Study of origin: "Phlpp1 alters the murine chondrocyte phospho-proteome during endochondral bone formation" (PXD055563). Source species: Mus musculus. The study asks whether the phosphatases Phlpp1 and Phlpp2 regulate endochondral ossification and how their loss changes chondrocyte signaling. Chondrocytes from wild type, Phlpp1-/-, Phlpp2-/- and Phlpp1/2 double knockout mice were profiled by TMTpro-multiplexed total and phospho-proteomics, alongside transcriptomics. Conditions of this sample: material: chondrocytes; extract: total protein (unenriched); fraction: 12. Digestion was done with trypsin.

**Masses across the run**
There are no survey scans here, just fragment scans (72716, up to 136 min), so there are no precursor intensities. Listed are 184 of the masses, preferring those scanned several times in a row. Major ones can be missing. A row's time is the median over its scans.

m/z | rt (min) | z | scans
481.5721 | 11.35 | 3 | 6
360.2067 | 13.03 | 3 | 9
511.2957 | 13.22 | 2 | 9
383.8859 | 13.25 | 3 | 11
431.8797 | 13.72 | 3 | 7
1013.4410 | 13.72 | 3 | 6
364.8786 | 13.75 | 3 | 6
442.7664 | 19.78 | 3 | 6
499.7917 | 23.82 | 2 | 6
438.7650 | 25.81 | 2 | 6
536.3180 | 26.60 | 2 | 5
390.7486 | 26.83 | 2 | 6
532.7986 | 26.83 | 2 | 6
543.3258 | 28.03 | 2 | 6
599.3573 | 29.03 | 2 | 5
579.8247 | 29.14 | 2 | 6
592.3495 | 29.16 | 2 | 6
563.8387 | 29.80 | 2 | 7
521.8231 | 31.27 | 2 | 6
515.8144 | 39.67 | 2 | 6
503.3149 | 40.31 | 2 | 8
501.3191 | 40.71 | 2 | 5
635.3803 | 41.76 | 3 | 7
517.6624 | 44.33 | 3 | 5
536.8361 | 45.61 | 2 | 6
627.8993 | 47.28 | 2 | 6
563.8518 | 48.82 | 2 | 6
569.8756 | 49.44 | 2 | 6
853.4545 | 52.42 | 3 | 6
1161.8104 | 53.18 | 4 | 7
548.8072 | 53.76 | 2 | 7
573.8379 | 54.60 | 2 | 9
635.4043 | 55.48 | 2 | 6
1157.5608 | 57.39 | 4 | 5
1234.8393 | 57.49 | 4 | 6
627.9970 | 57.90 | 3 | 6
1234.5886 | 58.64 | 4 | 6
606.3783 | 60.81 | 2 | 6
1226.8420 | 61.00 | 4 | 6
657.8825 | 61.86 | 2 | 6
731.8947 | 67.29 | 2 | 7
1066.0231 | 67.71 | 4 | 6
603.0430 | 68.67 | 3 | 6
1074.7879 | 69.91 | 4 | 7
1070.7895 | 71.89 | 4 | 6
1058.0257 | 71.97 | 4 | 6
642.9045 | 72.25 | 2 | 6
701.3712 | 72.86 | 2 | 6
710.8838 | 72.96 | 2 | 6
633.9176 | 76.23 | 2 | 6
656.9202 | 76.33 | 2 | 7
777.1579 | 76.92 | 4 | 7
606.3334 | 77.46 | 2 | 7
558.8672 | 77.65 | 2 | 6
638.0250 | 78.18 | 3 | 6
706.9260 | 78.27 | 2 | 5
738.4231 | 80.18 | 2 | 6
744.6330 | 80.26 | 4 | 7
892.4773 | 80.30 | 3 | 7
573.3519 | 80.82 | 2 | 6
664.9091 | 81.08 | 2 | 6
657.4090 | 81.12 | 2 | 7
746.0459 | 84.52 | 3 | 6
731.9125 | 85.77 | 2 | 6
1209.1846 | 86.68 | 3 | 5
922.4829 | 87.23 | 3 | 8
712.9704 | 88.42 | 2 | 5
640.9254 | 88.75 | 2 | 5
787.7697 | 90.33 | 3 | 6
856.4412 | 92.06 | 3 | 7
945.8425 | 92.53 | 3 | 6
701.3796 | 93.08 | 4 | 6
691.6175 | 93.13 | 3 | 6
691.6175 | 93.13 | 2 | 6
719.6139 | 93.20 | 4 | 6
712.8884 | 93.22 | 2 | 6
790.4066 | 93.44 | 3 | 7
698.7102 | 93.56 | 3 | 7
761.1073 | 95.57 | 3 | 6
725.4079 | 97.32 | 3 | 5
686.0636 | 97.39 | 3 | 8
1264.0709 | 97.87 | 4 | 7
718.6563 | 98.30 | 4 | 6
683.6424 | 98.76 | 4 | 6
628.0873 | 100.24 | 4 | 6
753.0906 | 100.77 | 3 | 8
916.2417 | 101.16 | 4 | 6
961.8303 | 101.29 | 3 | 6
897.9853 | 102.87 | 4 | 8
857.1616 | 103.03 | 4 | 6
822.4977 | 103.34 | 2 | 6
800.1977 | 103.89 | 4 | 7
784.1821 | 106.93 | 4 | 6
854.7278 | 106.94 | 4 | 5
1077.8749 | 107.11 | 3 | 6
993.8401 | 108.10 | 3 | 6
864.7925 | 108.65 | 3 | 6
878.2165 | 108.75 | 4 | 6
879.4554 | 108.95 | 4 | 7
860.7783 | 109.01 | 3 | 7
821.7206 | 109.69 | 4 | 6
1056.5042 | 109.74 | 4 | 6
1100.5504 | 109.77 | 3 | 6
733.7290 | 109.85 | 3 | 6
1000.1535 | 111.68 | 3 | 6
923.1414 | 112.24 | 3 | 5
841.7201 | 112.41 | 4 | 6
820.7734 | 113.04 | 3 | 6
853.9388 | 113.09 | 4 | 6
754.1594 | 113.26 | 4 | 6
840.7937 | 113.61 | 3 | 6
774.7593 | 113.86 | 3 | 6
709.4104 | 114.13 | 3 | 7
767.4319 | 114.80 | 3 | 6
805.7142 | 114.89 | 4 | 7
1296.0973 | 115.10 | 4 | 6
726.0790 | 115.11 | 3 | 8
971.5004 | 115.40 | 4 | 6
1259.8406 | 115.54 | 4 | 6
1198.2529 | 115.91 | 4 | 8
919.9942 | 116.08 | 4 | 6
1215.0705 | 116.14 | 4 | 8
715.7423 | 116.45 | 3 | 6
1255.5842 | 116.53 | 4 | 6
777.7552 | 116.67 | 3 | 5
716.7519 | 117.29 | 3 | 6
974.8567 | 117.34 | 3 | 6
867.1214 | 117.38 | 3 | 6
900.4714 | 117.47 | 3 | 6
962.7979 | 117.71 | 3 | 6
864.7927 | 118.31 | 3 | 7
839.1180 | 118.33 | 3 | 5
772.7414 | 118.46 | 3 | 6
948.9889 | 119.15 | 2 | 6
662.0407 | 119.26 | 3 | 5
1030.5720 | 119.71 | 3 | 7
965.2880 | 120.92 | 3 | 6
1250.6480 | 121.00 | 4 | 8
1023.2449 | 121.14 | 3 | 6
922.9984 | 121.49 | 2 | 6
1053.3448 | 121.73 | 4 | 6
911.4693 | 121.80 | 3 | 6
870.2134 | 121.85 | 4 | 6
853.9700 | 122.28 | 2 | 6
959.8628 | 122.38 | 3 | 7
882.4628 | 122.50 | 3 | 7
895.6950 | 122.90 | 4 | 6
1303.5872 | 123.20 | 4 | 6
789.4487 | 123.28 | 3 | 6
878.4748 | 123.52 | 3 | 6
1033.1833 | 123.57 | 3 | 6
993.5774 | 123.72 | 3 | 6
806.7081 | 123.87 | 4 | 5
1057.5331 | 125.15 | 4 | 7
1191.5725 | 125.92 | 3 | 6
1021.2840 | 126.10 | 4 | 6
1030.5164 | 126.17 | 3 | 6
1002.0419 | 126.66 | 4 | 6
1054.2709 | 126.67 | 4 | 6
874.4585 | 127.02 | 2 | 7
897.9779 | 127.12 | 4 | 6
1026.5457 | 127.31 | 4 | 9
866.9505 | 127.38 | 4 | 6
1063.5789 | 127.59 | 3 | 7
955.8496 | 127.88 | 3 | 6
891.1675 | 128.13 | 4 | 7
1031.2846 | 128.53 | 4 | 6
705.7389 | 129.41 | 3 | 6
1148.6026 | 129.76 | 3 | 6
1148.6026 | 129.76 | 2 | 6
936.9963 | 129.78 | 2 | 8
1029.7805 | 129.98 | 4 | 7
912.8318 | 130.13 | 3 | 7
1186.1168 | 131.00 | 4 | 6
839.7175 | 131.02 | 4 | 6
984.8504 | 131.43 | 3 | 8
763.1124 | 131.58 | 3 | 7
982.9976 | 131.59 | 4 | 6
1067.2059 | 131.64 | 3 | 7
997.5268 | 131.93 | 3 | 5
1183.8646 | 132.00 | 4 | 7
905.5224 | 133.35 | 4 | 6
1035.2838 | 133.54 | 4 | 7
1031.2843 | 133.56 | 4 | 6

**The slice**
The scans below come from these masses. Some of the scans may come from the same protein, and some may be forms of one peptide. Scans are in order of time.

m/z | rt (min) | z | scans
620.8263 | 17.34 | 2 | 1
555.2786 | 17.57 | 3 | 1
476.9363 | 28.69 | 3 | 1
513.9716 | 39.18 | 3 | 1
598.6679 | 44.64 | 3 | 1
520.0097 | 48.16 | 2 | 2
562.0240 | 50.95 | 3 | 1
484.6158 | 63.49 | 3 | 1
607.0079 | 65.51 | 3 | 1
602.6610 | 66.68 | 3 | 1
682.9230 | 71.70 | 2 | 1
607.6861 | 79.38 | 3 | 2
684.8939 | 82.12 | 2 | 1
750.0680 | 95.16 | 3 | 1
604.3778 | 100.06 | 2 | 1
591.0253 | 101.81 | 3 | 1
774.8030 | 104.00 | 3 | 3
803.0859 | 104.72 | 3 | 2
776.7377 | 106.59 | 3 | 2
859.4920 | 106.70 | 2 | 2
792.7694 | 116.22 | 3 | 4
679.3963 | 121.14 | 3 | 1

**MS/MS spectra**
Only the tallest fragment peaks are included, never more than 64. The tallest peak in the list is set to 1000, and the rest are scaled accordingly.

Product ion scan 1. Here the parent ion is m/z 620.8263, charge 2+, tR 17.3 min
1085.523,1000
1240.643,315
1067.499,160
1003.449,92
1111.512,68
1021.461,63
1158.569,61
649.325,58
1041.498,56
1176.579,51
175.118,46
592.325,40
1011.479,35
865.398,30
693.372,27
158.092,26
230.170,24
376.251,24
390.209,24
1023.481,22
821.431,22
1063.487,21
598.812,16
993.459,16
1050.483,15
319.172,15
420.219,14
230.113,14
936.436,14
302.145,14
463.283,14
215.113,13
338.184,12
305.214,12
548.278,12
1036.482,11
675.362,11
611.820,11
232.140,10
Assignment: [+304.2071]-ASETQTSGR (confident, 99%)
From: Actin-related protein 5 (Actr5, Q80US4)
Annotation: [(158.092, "y1-NH3"), (175.118, "y1"), (215.113, "y2-NH3"), (232.140, "y2"), (302.145, "y3-NH3"), (305.214, "whole tag"), (319.172, "y3"), (376.251, "b1"), (420.219, "y4"), (463.283, "b2"), (548.278, "y5"), (592.325, "b3"), (611.820, "precursor-H2O++"), (649.325, "y6"), (675.362, "b4-H2O"), (693.372, "b4"), (821.431, "b5"), (865.398, "y8"), (1240.643, "precursor")]

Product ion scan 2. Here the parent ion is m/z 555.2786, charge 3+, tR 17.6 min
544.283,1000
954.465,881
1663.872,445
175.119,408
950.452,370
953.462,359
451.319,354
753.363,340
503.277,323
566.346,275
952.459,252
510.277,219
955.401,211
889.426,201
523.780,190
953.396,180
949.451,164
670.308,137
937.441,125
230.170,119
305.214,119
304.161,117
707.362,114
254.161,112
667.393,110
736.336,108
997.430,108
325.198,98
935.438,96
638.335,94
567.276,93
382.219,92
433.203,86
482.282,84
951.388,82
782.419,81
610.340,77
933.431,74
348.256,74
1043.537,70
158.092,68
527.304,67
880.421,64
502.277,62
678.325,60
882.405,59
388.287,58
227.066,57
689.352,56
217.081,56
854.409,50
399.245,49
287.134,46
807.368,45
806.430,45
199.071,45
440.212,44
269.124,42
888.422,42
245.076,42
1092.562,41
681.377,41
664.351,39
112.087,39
Assignment: RPAGQQDEDTDK[+304.2071] (confident, 99%)
From: V-type proton ATPase subunit a (Tcirg1, Q91W06)
Annotation: [(112.087, "imm. R-NH3"), (254.161, "b2"), (305.214, "whole tag"), (325.198, "b3"), (382.219, "b4"), (451.319, "y1"), (482.282, "a5"), (510.277, "b5"), (566.346, "y2"), (610.340, "a6"), (638.335, "b6"), (667.393, "y3"), (736.336, "b7-NH3"), (753.363, "b7"), (782.419, "y4"), (854.409, "a8"), (882.405, "b8"), (997.430, "b9")]

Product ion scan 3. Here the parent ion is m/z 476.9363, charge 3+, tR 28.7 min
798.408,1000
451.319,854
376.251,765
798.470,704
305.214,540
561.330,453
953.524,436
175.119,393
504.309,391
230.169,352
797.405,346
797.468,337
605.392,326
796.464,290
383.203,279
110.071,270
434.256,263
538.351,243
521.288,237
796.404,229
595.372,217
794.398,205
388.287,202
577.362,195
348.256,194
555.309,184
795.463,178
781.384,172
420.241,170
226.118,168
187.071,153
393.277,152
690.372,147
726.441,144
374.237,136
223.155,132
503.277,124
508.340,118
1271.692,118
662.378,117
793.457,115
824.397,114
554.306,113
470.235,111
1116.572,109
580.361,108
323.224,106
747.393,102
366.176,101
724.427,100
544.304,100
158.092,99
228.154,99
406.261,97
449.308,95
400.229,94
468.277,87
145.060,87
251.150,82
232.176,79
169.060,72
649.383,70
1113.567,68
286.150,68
Assignment: [+304.2071]-AQGEGSGSK[+304.2071] (confident, 99%)
From: E3 ubiquitin-protein ligase ZNF598 (Znf598, Q80YR4)
Annotation: [(305.214, "whole tag"), (348.256, "a1"), (376.251, "b1"), (451.319, "y1"), (504.309, "b2"), (538.351, "y2"), (544.304, "b3-NH3"), (561.330, "b3"), (577.362, "y3-H2O"), (595.372, "y3"), (662.378, "a4"), (690.372, "b4"), (747.393, "b5")]

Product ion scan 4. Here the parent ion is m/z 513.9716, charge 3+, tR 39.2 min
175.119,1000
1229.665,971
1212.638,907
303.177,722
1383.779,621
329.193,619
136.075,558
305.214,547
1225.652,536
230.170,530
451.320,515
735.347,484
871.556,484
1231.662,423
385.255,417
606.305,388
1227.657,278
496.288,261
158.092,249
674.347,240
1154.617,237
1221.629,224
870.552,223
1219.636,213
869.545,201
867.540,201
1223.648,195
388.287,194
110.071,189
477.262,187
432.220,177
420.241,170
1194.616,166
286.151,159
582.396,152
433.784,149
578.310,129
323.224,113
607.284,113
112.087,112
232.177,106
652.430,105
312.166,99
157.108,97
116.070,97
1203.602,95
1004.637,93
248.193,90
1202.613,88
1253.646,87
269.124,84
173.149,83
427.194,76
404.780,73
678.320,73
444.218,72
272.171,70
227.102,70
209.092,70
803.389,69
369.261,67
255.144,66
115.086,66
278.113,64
Assignment: [+304.2071]-K[+304.2071]ELEEQR (fairly confident, 85%)
From: Pre-mRNA-splicing factor SLU7 (Slu7, Q8BHJ9)
Annotation: [(112.087, "imm. R-NH3"), (157.108, "y1-H2O"), (158.092, "y1-NH3"), (175.119, "y1"), (286.151, "y2-NH3"), (303.177, "y2"), (305.214, "whole tag"), (369.261, "b1++"), (432.220, "y3"), (433.784, "b2++"), (674.347, "y5"), (803.389, "y6")]

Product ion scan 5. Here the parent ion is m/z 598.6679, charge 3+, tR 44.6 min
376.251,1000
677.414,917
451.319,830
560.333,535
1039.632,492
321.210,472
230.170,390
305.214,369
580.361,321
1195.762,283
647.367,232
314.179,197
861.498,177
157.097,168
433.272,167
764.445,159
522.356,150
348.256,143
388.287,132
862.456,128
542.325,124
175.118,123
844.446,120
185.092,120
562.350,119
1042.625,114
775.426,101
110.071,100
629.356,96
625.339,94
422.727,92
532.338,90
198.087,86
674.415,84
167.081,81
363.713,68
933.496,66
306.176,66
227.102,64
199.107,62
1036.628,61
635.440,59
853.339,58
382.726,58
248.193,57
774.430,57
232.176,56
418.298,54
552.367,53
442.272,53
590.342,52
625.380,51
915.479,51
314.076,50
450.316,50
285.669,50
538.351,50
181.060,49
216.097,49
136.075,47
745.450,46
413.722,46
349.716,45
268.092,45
Assignment: [+304.2071]-APSSQSAPSPEK[+304.2071] (confident, 99%)
From: Dehydrogenase/reductase SDR family member 13 (Dhrs13, Q5SS80)
Annotation: [(157.097, "int. PS-CO"), (167.081, "int. PS-H2O"), (185.092, "int. PS"), (198.087, "int. SQ-H2O"), (199.107, "int. PE-CO"), (216.097, "int. SQ"), (227.102, "int. PE"), (305.214, "whole tag"), (348.256, "a1"), (376.251, "b1"), (382.726, "y4++"), (451.319, "y1"), (532.338, "a3"), (542.325, "b3-H2O"), (560.333, "b3"), (562.350, "y2-H2O"), (580.361, "y2"), (629.356, "b4-H2O"), (647.367, "b4"), (677.414, "y3"), (764.445, "y4"), (775.426, "b5"), (844.446, "b6-H2O"), (861.498, "y5"), (862.456, "b6"), (915.479, "b7-H2O"), (933.496, "b7")]

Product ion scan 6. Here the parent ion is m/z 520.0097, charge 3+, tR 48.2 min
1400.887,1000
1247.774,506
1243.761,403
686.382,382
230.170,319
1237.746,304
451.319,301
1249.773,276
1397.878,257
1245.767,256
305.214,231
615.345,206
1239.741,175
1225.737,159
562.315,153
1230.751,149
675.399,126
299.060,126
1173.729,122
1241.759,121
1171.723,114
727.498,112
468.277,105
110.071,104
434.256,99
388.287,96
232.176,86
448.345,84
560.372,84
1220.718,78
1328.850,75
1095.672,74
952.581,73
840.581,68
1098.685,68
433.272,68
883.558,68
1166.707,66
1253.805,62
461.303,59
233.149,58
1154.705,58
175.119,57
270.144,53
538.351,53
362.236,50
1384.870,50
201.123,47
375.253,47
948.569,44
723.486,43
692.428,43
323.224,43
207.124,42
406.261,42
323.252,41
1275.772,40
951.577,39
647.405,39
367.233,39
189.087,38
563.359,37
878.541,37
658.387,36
Assignment: no confident match

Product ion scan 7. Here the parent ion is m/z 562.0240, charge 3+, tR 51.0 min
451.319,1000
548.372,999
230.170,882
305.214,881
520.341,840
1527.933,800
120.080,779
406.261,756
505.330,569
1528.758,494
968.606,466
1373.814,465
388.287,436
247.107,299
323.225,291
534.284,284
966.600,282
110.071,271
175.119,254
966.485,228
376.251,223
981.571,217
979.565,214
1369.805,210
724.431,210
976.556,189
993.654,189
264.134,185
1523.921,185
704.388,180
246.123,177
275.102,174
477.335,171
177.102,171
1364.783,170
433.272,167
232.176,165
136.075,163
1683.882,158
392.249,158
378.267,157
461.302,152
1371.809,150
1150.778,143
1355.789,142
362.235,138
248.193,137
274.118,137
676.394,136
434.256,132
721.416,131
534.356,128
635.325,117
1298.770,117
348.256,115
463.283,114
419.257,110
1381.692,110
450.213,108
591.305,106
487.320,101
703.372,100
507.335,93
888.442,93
Assignment: [+304.2071]-NDGLK[+304.2071]PK[+304.2071] (confident, 99%)
From: Activity-dependent neuroprotector homeobox protein (Adnp, Q9Z103)
Annotation: [(305.214, "whole tag"), (419.257, "b1"), (451.319, "y1"), (534.284, "b2"), (548.372, "y2"), (591.305, "b3"), (676.394, "a4"), (704.388, "b4"), (1150.778, "y5")]

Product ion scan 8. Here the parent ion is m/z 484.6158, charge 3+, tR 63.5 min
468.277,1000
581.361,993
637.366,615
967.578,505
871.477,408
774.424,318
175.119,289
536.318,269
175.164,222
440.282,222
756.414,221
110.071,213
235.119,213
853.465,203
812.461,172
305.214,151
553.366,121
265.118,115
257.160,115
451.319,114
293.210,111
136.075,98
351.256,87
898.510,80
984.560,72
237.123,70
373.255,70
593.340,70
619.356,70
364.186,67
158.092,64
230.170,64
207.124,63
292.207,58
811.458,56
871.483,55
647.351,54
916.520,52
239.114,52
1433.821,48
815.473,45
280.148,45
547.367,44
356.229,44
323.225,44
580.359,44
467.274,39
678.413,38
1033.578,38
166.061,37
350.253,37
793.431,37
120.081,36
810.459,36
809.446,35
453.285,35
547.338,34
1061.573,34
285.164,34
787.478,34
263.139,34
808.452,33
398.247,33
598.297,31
Assignment: [+304.2071]-YLPHTYVVR (confident, 99%)
From: Integral membrane protein 2A (Itm2a, Q61500)
Annotation: [(110.071, "imm. H"), (136.075, "imm. Y"), (158.092, "y1-NH3"), (175.119, "y1"), (207.124, "int. PH-CO"), (235.119, "int. PH"), (237.123, "int. TY-CO"), (239.114, "int. HT"), (257.160, "y2-NH3"), (263.139, "int. YV"), (265.118, "int. TY"), (305.214, "whole tag"), (356.229, "y3-NH3"), (364.186, "int. TYV"), (373.255, "y3"), (440.282, "a1"), (468.277, "b1"), (536.318, "y4"), (553.366, "a2"), (581.361, "b2"), (598.297, "int. PHTYV"), (619.356, "y5-H2O"), (637.366, "y5"), (678.413, "b3"), (756.414, "y6-H2O"), (774.424, "y6"), (787.478, "a4"), (815.473, "b4"), (853.465, "y7-H2O"), (871.477, "y7"), (898.510, "b5-H2O"), (916.520, "b5"), (984.560, "y8"), (1061.573, "b6-H2O")]

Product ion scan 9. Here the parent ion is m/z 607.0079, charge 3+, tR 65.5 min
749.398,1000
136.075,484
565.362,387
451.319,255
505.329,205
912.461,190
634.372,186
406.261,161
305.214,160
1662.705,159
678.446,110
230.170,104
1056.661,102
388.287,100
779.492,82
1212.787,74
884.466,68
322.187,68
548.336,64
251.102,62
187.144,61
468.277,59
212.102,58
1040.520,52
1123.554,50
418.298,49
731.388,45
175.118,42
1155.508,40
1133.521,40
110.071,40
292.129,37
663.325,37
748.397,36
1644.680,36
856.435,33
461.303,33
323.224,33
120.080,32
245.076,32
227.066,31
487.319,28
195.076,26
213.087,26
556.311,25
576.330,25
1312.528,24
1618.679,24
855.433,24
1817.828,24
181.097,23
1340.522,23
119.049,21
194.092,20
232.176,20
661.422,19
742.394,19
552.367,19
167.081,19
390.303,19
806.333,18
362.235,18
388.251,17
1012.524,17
Assignment: [+304.2071]-TVEDYQTLNK[+304.2071] (confident, 99%)
From: GDH/6PGL endoplasmic bifunctional protein (H6pd, Q8CFX1)
Annotation: [(136.075, "imm. Y"), (227.066, "int. ED-H2O"), (245.076, "int. ED"), (292.129, "int. YQ"), (305.214, "whole tag"), (406.261, "b1"), (451.319, "y1"), (487.319, "b2-H2O"), (505.329, "b2"), (548.336, "y2-NH3"), (565.362, "y2"), (634.372, "b3"), (661.422, "y3-NH3"), (678.446, "y3"), (731.388, "b4-H2O"), (749.398, "b4"), (779.492, "y4"), (884.466, "a5"), (912.461, "b5"), (1012.524, "a6"), (1040.520, "b6"), (1123.554, "b7-H2O")]

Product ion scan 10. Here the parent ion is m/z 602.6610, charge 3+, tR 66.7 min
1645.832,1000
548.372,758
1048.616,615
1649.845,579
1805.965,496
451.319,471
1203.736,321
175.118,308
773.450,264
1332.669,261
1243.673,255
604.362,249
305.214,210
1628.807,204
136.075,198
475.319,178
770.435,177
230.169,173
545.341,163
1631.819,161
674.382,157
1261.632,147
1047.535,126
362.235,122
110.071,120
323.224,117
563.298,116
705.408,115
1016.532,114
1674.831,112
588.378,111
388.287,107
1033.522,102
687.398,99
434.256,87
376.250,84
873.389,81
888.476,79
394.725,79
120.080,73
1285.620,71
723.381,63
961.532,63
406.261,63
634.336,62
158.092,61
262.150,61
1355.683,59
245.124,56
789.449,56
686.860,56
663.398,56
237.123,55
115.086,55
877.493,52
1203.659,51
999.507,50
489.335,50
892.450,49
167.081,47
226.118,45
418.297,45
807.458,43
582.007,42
Assignment: [+304.2071]-EEARQDVEALVSR (confident, 99%)
From: Integral membrane protein 2A (Itm2a, Q61500)
Annotation: [(158.092, "y1-NH3"), (175.118, "y1"), (245.124, "y2-NH3"), (262.150, "y2"), (305.214, "whole tag"), (406.261, "a1"), (434.256, "b1"), (545.341, "y5"), (563.298, "b2"), (634.336, "b3"), (674.382, "y6"), (686.860, "y12++"), (723.381, "b10++"), (773.450, "y7"), (888.476, "y8"), (999.507, "y9-NH3"), (1016.532, "y9"), (1033.522, "b6"), (1243.673, "y11"), (1261.632, "b8"), (1332.669, "b9"), (1355.683, "y12-NH3"), (1805.965, "precursor")]
Further peaks fit a co-eluting peptide: [+304.2071]-GLETTATYDPK[+304.2071], charge 3, m/z 602.00; its peaks: y1 451.319, b2 475.319, y2 548.372, b3 604.362, y3 663.398, b4 705.408, b6 877.493

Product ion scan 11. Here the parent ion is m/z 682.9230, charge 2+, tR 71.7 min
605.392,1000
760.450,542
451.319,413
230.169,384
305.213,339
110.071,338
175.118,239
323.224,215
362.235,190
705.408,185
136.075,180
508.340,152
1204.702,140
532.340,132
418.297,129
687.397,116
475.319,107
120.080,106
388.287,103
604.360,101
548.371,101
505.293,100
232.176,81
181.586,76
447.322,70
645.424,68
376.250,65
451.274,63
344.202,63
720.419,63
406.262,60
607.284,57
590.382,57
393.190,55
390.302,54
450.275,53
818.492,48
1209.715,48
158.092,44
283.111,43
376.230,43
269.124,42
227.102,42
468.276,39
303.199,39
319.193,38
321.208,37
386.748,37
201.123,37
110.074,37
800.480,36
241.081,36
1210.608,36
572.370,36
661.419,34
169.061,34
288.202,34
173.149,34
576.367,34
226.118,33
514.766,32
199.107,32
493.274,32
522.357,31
Assignment: [+304.2071]-GLGLDPGK[+304.2071] (confident, 99%)
From: DNA mismatch repair protein Msh2 (Msh2, P43247)
Annotation: [(305.213, "whole tag"), (362.235, "b1"), (447.322, "a2"), (451.319, "y1"), (475.319, "b2"), (508.340, "y2"), (532.340, "b3"), (605.392, "y3"), (645.424, "b4"), (720.419, "y4"), (760.450, "b5")]

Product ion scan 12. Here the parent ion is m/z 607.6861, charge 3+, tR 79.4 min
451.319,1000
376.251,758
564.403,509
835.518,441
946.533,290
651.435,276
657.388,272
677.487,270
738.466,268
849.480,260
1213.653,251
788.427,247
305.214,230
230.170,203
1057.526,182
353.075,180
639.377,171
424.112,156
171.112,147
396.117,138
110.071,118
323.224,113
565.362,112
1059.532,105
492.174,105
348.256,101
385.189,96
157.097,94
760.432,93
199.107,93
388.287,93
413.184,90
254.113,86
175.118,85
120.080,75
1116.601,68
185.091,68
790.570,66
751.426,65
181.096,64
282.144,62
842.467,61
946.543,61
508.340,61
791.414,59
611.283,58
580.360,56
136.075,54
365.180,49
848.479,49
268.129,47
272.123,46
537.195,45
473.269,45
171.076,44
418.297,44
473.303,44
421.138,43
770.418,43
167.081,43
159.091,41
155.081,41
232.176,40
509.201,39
Assignment: [+304.2071]-APPSMPTPSSLK[+304.2071] (confident, 99%)
From: SURP and G-patch domain-containing protein 1 (Sugp1, Q8CH02)
Annotation: [(157.097, "int. PS-CO"), (167.081, "int. PS-H2O"), (171.112, "int. PT-CO"), (181.096, "int. PT-H2O"), (185.091, "int. PS"), (199.107, "int. PT"), (254.113, "int. PSS-H2O"), (272.123, "int. PSS"), (282.144, "int. PPS"), (305.214, "whole tag"), (348.256, "a1"), (376.251, "b1"), (413.184, "int. PPSM"), (451.319, "y1"), (473.303, "b2"), (564.403, "y2"), (611.283, "int. PPSMPT"), (639.377, "b4-H2O"), (651.435, "y3"), (657.388, "b4"), (738.466, "y4"), (760.432, "a5"), (770.418, "b5-H2O"), (788.427, "b5"), (835.518, "y5")]

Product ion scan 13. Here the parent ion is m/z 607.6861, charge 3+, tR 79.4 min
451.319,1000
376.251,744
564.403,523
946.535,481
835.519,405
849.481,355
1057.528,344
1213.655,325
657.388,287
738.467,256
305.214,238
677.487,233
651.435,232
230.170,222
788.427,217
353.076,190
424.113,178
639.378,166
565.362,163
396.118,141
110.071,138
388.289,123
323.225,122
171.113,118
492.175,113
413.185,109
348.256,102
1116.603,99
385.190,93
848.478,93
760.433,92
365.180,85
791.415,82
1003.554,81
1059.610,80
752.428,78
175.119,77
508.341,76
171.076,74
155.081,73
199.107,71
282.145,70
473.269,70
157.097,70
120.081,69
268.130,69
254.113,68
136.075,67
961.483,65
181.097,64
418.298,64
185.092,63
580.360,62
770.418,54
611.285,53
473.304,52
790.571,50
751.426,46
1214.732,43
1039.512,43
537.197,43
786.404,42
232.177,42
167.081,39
The same precursor as scan 12 and at about the same time. Shared peaks include scan 12's b2, b4, b5, y1, y2, y3, y4 and y5.
Assignment: [+304.2071]-APPSMPTPSSLK[+304.2071] (confident, 99%)
From: SURP and G-patch domain-containing protein 1 (Sugp1, Q8CH02)
Annotation: [(157.097, "int. PS-CO"), (167.081, "int. PS-H2O"), (171.113, "int. PT-CO"), (181.097, "int. PT-H2O"), (185.092, "int. PS"), (199.107, "int. PT"), (282.145, "int. PPS"), (305.214, "whole tag"), (348.256, "a1"), (376.251, "b1"), (413.185, "int. PPSM"), (451.319, "y1"), (473.304, "b2"), (564.403, "y2"), (611.285, "int. PPSMPT"), (639.378, "b4-H2O"), (651.435, "y3"), (657.388, "b4"), (738.467, "y4"), (760.433, "a5"), (770.418, "b5-H2O"), (788.427, "b5"), (835.519, "y5")]

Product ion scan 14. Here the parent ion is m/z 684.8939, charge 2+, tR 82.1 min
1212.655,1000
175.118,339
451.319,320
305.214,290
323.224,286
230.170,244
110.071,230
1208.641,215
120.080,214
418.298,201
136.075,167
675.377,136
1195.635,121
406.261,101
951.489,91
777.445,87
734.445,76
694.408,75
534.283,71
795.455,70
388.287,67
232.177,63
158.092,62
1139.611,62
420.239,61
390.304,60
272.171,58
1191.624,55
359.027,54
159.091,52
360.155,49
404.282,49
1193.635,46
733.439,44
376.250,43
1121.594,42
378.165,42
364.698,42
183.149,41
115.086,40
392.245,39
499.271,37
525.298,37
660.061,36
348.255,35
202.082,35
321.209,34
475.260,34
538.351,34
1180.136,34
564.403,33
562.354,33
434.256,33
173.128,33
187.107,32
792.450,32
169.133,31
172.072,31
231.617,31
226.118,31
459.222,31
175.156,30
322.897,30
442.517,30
Assignment: [+304.2071]-IFETVNSVR (fairly confident, 95%)
From: Serine/threonine-protein kinase N2 (Pkn2, Q8BWW9)
Annotation: [(120.080, "imm. F"), (158.092, "y1-NH3"), (175.118, "y1"), (305.214, "whole tag"), (360.155, "int. FET-H2O"), (378.165, "int. FET"), (390.304, "a1"), (418.298, "b1"), (475.260, "y4"), (675.377, "y6"), (694.408, "b3"), (777.445, "b4-H2O"), (795.455, "b4"), (951.489, "y8")]

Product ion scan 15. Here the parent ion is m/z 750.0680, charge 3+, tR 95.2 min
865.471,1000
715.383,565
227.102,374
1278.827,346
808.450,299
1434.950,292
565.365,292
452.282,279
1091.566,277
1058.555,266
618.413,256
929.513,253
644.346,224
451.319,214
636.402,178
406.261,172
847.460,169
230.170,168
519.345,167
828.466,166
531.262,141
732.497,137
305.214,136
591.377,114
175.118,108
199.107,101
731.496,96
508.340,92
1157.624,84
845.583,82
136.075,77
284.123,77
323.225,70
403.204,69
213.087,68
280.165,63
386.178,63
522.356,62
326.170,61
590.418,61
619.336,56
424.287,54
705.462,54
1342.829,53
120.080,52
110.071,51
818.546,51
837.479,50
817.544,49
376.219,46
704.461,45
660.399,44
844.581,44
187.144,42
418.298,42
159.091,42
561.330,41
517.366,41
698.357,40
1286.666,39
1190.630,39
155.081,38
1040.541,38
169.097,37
Assignment: [+304.2071]-FIADGGPEVETIALQNNR (confident, 99%)
From: SURP and G-patch domain-containing protein 1 (Sugp1, Q8CH02)
Annotation: [(120.080, "imm. F"), (155.081, "int. GP"), (175.118, "y1"), (199.107, "int. PE-CO"), (227.102, "int. PE"), (284.123, "int. GPE"), (305.214, "whole tag"), (326.170, "int. PEV"), (386.178, "y3-NH3"), (403.204, "y3"), (424.287, "a1"), (452.282, "b1"), (531.262, "y4"), (565.365, "b2"), (636.402, "b3"), (644.346, "y5"), (698.357, "y6-NH3"), (715.383, "y6"), (808.450, "b5"), (828.466, "y7"), (837.479, "a6"), (847.460, "b6-H2O"), (865.471, "b6"), (929.513, "y8"), (1040.541, "y9-H2O"), (1058.555, "y9"), (1091.566, "b8"), (1157.624, "y10"), (1190.630, "b9"), (1286.666, "y11")]

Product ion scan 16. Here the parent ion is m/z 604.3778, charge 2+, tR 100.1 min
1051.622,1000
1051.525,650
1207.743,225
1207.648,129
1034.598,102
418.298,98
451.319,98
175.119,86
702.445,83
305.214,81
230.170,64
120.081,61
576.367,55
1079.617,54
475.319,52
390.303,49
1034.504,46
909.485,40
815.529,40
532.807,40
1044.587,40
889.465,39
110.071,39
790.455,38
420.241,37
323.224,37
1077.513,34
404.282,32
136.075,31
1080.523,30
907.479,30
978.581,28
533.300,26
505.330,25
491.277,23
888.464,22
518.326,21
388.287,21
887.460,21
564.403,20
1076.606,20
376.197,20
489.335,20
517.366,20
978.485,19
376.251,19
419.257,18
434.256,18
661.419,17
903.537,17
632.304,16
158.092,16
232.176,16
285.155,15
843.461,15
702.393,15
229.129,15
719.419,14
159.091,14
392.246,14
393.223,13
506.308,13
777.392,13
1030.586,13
Assignment: [+304.2071]-LANVLFAR (fairly confident, 90%)
From: Dehydrogenase/reductase SDR family member 13 (Dhrs13, Q5SS80)
Annotation: [(120.081, "imm. F"), (158.092, "y1-NH3"), (175.119, "y1"), (229.129, "y2-NH3"), (305.214, "whole tag"), (376.197, "y3-NH3"), (390.303, "a1"), (393.223, "y3"), (418.298, "b1"), (489.335, "b2"), (506.308, "y4"), (702.393, "y6-NH3"), (702.445, "b4"), (719.419, "y6"), (790.455, "y7"), (815.529, "b5"), (1207.743, "precursor")]

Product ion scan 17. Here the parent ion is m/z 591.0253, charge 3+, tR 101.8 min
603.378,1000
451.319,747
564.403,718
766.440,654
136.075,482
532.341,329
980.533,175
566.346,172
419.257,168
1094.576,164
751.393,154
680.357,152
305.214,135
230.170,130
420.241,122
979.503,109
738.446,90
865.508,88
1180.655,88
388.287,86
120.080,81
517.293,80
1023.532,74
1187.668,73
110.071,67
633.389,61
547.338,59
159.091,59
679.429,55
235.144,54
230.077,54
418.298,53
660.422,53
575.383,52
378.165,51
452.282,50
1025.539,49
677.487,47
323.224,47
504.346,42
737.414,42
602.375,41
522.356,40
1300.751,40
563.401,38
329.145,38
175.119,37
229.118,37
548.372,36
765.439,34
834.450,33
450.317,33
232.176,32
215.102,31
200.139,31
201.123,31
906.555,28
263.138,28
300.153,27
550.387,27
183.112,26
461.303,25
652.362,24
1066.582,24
Assignment: [+304.2071]-NLAYVDNILK[+304.2071] (confident, 99%)
From: Serine/threonine-protein kinase N2 (Pkn2, Q8BWW9)
Annotation: [(136.075, "imm. Y"), (215.102, "int. VD"), (230.077, "int. DN"), (235.144, "int. YV-CO"), (263.138, "int. YV"), (305.214, "whole tag"), (329.145, "int. VDN"), (378.165, "int. YVD"), (419.257, "b1"), (451.319, "y1"), (504.346, "a2"), (532.341, "b2"), (564.403, "y2"), (575.383, "a3"), (603.378, "b3"), (677.487, "y3"), (738.446, "a4"), (766.440, "b4"), (865.508, "b5"), (906.555, "y5"), (980.533, "b6"), (1066.582, "a7"), (1094.576, "b7")]

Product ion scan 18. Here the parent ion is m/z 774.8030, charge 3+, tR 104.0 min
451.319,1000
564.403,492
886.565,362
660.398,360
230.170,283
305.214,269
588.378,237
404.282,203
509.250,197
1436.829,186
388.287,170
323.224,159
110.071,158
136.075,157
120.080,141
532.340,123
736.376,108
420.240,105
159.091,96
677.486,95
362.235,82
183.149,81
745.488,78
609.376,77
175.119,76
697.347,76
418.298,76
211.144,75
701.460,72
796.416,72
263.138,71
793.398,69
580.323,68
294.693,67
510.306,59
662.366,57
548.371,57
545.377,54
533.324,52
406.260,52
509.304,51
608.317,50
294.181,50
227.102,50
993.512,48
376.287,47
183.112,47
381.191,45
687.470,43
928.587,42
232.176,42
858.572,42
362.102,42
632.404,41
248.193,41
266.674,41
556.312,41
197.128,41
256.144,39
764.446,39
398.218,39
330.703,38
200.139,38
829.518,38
Assignment: [+304.2071]-VQQLLPPWQVQIHK[+304.2071] (confident, 99%)
From: V-type proton ATPase subunit a (Tcirg1, Q91W06)
Annotation: [(110.071, "imm. H"), (159.091, "imm. W"), (183.149, "int. LP-CO"), (211.144, "int. LP"), (294.693, "y2++"), (305.214, "whole tag"), (376.287, "a1"), (381.191, "int. PPW"), (404.282, "b1"), (451.319, "y1"), (509.250, "int. PPWQ"), (532.340, "b2"), (588.378, "y2"), (608.317, "int. PPWQV"), (632.404, "a3"), (660.398, "b3"), (701.460, "y3"), (736.376, "int. PPWQVQ"), (829.518, "y4"), (858.572, "a5"), (886.565, "b5"), (928.587, "y5"), (1436.829, "y9")]

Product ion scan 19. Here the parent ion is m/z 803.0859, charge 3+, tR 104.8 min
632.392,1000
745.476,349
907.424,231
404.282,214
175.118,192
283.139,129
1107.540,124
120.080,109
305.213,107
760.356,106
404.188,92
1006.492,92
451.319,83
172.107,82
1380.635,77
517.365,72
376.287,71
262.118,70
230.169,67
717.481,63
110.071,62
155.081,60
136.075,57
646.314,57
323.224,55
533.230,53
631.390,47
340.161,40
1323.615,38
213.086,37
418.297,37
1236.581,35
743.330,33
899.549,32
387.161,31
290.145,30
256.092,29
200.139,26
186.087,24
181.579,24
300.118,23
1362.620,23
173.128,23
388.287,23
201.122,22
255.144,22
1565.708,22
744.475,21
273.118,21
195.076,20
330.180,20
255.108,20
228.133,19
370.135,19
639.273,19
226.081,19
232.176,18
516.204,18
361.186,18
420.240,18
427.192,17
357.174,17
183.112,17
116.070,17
Assignment: [+304.2071]-VLDIPGQGSETVFNIENDR (confident, 99%)
From: Serine/threonine-protein kinase N2 (Pkn2, Q8BWW9)
Annotation: [(120.080, "imm. F"), (155.081, "int. PG"), (173.128, "int. TV-CO"), (175.118, "y1"), (183.112, "int. TV-H2O"), (186.087, "int. GQ"), (200.139, "int. NI-CO"), (201.122, "int. TV"), (228.133, "int. NI"), (262.118, "int. FN"), (273.118, "y2-NH3"), (283.139, "int. PGQ"), (290.145, "y2"), (305.213, "whole tag"), (340.161, "int. PGQG"), (357.174, "int. NIE"), (361.186, "int. VFN"), (376.287, "a1"), (387.161, "y3-NH3"), (404.188, "y3"), (404.282, "b1"), (427.192, "int. PGQGS"), (516.204, "y4-NH3"), (517.365, "b2"), (533.230, "y4"), (632.392, "b3"), (646.314, "y5"), (717.481, "a4"), (743.330, "y6-NH3"), (745.476, "b4"), (760.356, "y6"), (899.549, "b6"), (907.424, "y7"), (1006.492, "y8"), (1107.540, "y9"), (1236.581, "y10"), (1323.615, "y11"), (1362.620, "y12-H2O"), (1380.635, "y12"), (1565.708, "y14")]

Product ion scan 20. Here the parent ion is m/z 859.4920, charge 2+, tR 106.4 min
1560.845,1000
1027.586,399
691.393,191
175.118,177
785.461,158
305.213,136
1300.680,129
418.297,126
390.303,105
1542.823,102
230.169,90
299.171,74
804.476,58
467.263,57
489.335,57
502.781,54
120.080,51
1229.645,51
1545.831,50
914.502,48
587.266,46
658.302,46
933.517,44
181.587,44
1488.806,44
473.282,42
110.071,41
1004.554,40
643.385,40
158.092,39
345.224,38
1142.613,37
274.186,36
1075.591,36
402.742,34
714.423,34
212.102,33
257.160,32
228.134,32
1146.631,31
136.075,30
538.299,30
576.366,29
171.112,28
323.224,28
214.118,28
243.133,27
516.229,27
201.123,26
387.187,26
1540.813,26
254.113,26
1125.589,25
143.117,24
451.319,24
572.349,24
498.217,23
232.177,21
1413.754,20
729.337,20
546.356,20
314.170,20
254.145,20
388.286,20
Assignment: [+304.2071]-LASDIEAAAVQAVR (confident, 99%)
From: GDH/6PGL endoplasmic bifunctional protein (H6pd, Q8CFX1)
Annotation: [(143.117, "int. AV-CO"), (158.092, "y1-NH3"), (171.112, "int. AV"), (175.118, "y1"), (214.118, "int. AAA"), (228.134, "int. VQ"), (243.133, "int. IE"), (257.160, "y2-NH3"), (274.186, "y2"), (299.171, "int. AVQ"), (305.213, "whole tag"), (314.170, "int. IEA"), (345.224, "y3"), (387.187, "int. ASDI"), (390.303, "a1"), (418.297, "b1"), (473.282, "y4"), (489.335, "b2"), (572.349, "y5"), (576.366, "b3"), (643.385, "y6"), (691.393, "b4"), (714.423, "y7"), (785.461, "y8"), (804.476, "b5"), (914.502, "y9"), (933.517, "b6"), (1004.554, "b7"), (1027.586, "y10"), (1075.591, "b8"), (1125.589, "y11-NH3"), (1142.613, "y11"), (1146.631, "b9"), (1229.645, "y12"), (1300.680, "y13")]

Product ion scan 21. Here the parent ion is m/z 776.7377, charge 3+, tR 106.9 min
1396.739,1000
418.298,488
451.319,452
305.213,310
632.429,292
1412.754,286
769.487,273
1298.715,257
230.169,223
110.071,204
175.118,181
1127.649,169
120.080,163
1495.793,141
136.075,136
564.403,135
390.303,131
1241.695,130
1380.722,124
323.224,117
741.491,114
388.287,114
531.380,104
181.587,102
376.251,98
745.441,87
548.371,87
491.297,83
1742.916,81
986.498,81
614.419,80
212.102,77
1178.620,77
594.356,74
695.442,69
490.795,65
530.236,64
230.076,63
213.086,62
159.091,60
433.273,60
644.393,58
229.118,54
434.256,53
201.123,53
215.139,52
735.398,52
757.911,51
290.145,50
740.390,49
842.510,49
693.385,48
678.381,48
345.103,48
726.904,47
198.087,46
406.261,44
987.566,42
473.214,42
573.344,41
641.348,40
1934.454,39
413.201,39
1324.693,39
Assignment: not identified

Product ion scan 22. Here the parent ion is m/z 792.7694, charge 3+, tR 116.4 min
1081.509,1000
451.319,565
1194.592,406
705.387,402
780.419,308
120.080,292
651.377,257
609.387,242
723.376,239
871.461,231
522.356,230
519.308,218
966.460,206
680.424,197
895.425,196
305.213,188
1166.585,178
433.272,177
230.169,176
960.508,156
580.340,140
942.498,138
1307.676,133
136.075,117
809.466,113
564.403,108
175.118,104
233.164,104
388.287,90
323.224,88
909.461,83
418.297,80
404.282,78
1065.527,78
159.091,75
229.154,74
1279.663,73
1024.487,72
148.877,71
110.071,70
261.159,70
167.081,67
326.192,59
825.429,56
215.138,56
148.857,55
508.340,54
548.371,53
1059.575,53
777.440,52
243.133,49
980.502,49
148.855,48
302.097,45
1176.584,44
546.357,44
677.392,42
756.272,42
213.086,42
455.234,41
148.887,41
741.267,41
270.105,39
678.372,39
Assignment: [+304.2071]-QFAEEN[+0.9840]GLLFLEASAK[+304.2071] (confident, 99%)
From: Ras-related protein Rab-14 (Rab14, Q91V41)
Annotation: [(120.080, "imm. F"), (215.138, "int. LE-CO"), (233.164, "int. LF-CO"), (243.133, "int. LE"), (261.159, "int. LF"), (302.097, "int. EN[+0.9840]G"), (305.213, "whole tag"), (433.272, "b1"), (451.319, "y1"), (522.356, "y2"), (580.340, "b2"), (609.387, "y3"), (651.377, "b3"), (680.424, "y4"), (780.419, "b4"), (809.466, "y5"), (909.461, "b5"), (1024.487, "b6"), (1081.509, "b7"), (1176.584, "b8-H2O"), (1194.592, "b8"), (1307.676, "b9")]

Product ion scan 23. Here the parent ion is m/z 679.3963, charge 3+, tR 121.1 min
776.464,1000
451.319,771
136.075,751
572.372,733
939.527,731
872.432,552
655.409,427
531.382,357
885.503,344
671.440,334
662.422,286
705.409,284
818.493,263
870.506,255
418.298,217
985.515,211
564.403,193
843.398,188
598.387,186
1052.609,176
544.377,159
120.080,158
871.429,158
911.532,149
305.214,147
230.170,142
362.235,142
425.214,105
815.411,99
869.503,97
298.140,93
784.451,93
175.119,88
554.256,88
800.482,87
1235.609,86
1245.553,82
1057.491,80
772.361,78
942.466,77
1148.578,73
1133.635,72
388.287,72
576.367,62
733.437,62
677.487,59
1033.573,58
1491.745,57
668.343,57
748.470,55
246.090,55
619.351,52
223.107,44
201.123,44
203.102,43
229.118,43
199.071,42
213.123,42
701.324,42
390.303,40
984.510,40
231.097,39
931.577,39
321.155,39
Assignment: [+304.2071]-LIMNYLVTEGFK[+304.2071] (confident, 99%)
From: Glucose-induced degradation protein 8 homolog (Gid8, Q9D7M1)
Annotation: [(120.080, "imm. F"), (136.075, "imm. Y"), (201.123, "int. VT"), (203.102, "int. TE-CO"), (231.097, "int. TE"), (246.090, "int. MN"), (305.214, "whole tag"), (390.303, "a1"), (418.298, "b1"), (451.319, "y1"), (531.382, "b2"), (598.387, "y2"), (655.409, "y3"), (662.422, "b3"), (748.470, "a4"), (776.464, "b4"), (784.451, "y4"), (885.503, "y5"), (911.532, "a5"), (939.527, "b5"), (1052.609, "b6")]
Further peaks fit a co-eluting peptide: [+304.2071]-GPIVESYIGFIESYR, charge 3, m/z 678.70; its peaks: y1 175.119, y3 425.214, y4 554.256, b3 572.372, b4 671.440, b5 800.482, y7 871.429, y8 984.510

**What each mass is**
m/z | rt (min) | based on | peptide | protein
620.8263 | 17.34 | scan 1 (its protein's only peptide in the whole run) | [+304.2071]-ASETQTSGR | Actr5 (rests on one peptide)
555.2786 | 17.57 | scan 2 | RPAGQQDEDTDK[+304.2071] | Tcirg1
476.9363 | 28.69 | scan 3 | [+304.2071]-AQGEGSGSK[+304.2071] | Znf598
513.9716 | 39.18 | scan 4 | [+304.2071]-K[+304.2071]ELEEQR | Slu7
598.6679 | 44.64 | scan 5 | [+304.2071]-APSSQSAPSPEK[+304.2071] | Dhrs13
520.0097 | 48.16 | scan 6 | not assigned | -
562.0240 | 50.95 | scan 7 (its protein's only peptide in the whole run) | [+304.2071]-NDGLK[+304.2071]PK[+304.2071] | Adnp (rests on one peptide)
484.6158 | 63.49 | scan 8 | [+304.2071]-YLPHTYVVR | Itm2a
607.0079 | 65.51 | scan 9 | [+304.2071]-TVEDYQTLNK[+304.2071] | H6pd
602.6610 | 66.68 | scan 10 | [+304.2071]-EEARQDVEALVSR | Itm2a
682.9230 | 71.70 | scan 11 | [+304.2071]-GLGLDPGK[+304.2071] | Msh2
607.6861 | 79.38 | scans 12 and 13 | [+304.2071]-APPSMPTPSSLK[+304.2071] | Sugp1
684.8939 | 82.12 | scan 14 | [+304.2071]-IFETVNSVR | Pkn2
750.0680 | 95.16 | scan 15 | [+304.2071]-FIADGGPEVETIALQNNR | Sugp1
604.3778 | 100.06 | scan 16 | [+304.2071]-LANVLFAR | Dhrs13
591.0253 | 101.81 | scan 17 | [+304.2071]-NLAYVDNILK[+304.2071] | Pkn2
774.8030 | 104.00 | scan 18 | [+304.2071]-VQQLLPPWQVQIHK[+304.2071] | Tcirg1
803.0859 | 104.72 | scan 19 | [+304.2071]-VLDIPGQGSETVFNIENDR | Pkn2
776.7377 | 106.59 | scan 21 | not assigned | -
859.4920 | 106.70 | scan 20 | [+304.2071]-LASDIEAAAVQAVR | H6pd
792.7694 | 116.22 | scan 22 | [+304.2071]-QFAEEN[+0.9840]GLLFLEASAK[+304.2071] | Rab14
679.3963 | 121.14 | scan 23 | [+304.2071]-LIMNYLVTEGFK[+304.2071] | Gid8

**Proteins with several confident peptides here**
- Scans 2 and 18: 2 peptides of V-type proton ATPase subunit a (Tcirg1, Q91W06). These scans cover residues 286-299 and 669-680 of its 834 residues.
- Scans 5 and 16: 2 peptides of Dehydrogenase/reductase SDR family member 13 (Dhrs13, Q5SS80). These scans cover residues 202-209 and 333-344 of its 376 residues.
- Scans 8 and 10: 2 peptides of Integral membrane protein 2A (Itm2a, Q61500). These scans cover residues 15-27 and 188-196 of its 263 residues.
- Scans 9 and 20: 2 peptides of GDH/6PGL endoplasmic bifunctional protein (H6pd, Q8CFX1). These scans cover residues 110-119 and 565-578 of its 789 residues.
- Scans 12, 13 and 15: 2 peptides of SURP and G-patch domain-containing protein 1 (Sugp1, Q8CH02). These scans cover residues 108-119 and 269-286 of its 643 residues.
- Scans 14, 17 and 19: 3 peptides of Serine/threonine-protein kinase N2 (Pkn2, Q8BWW9). These scans cover residues 78-87, 594-612 and 707-715 of its 983 residues.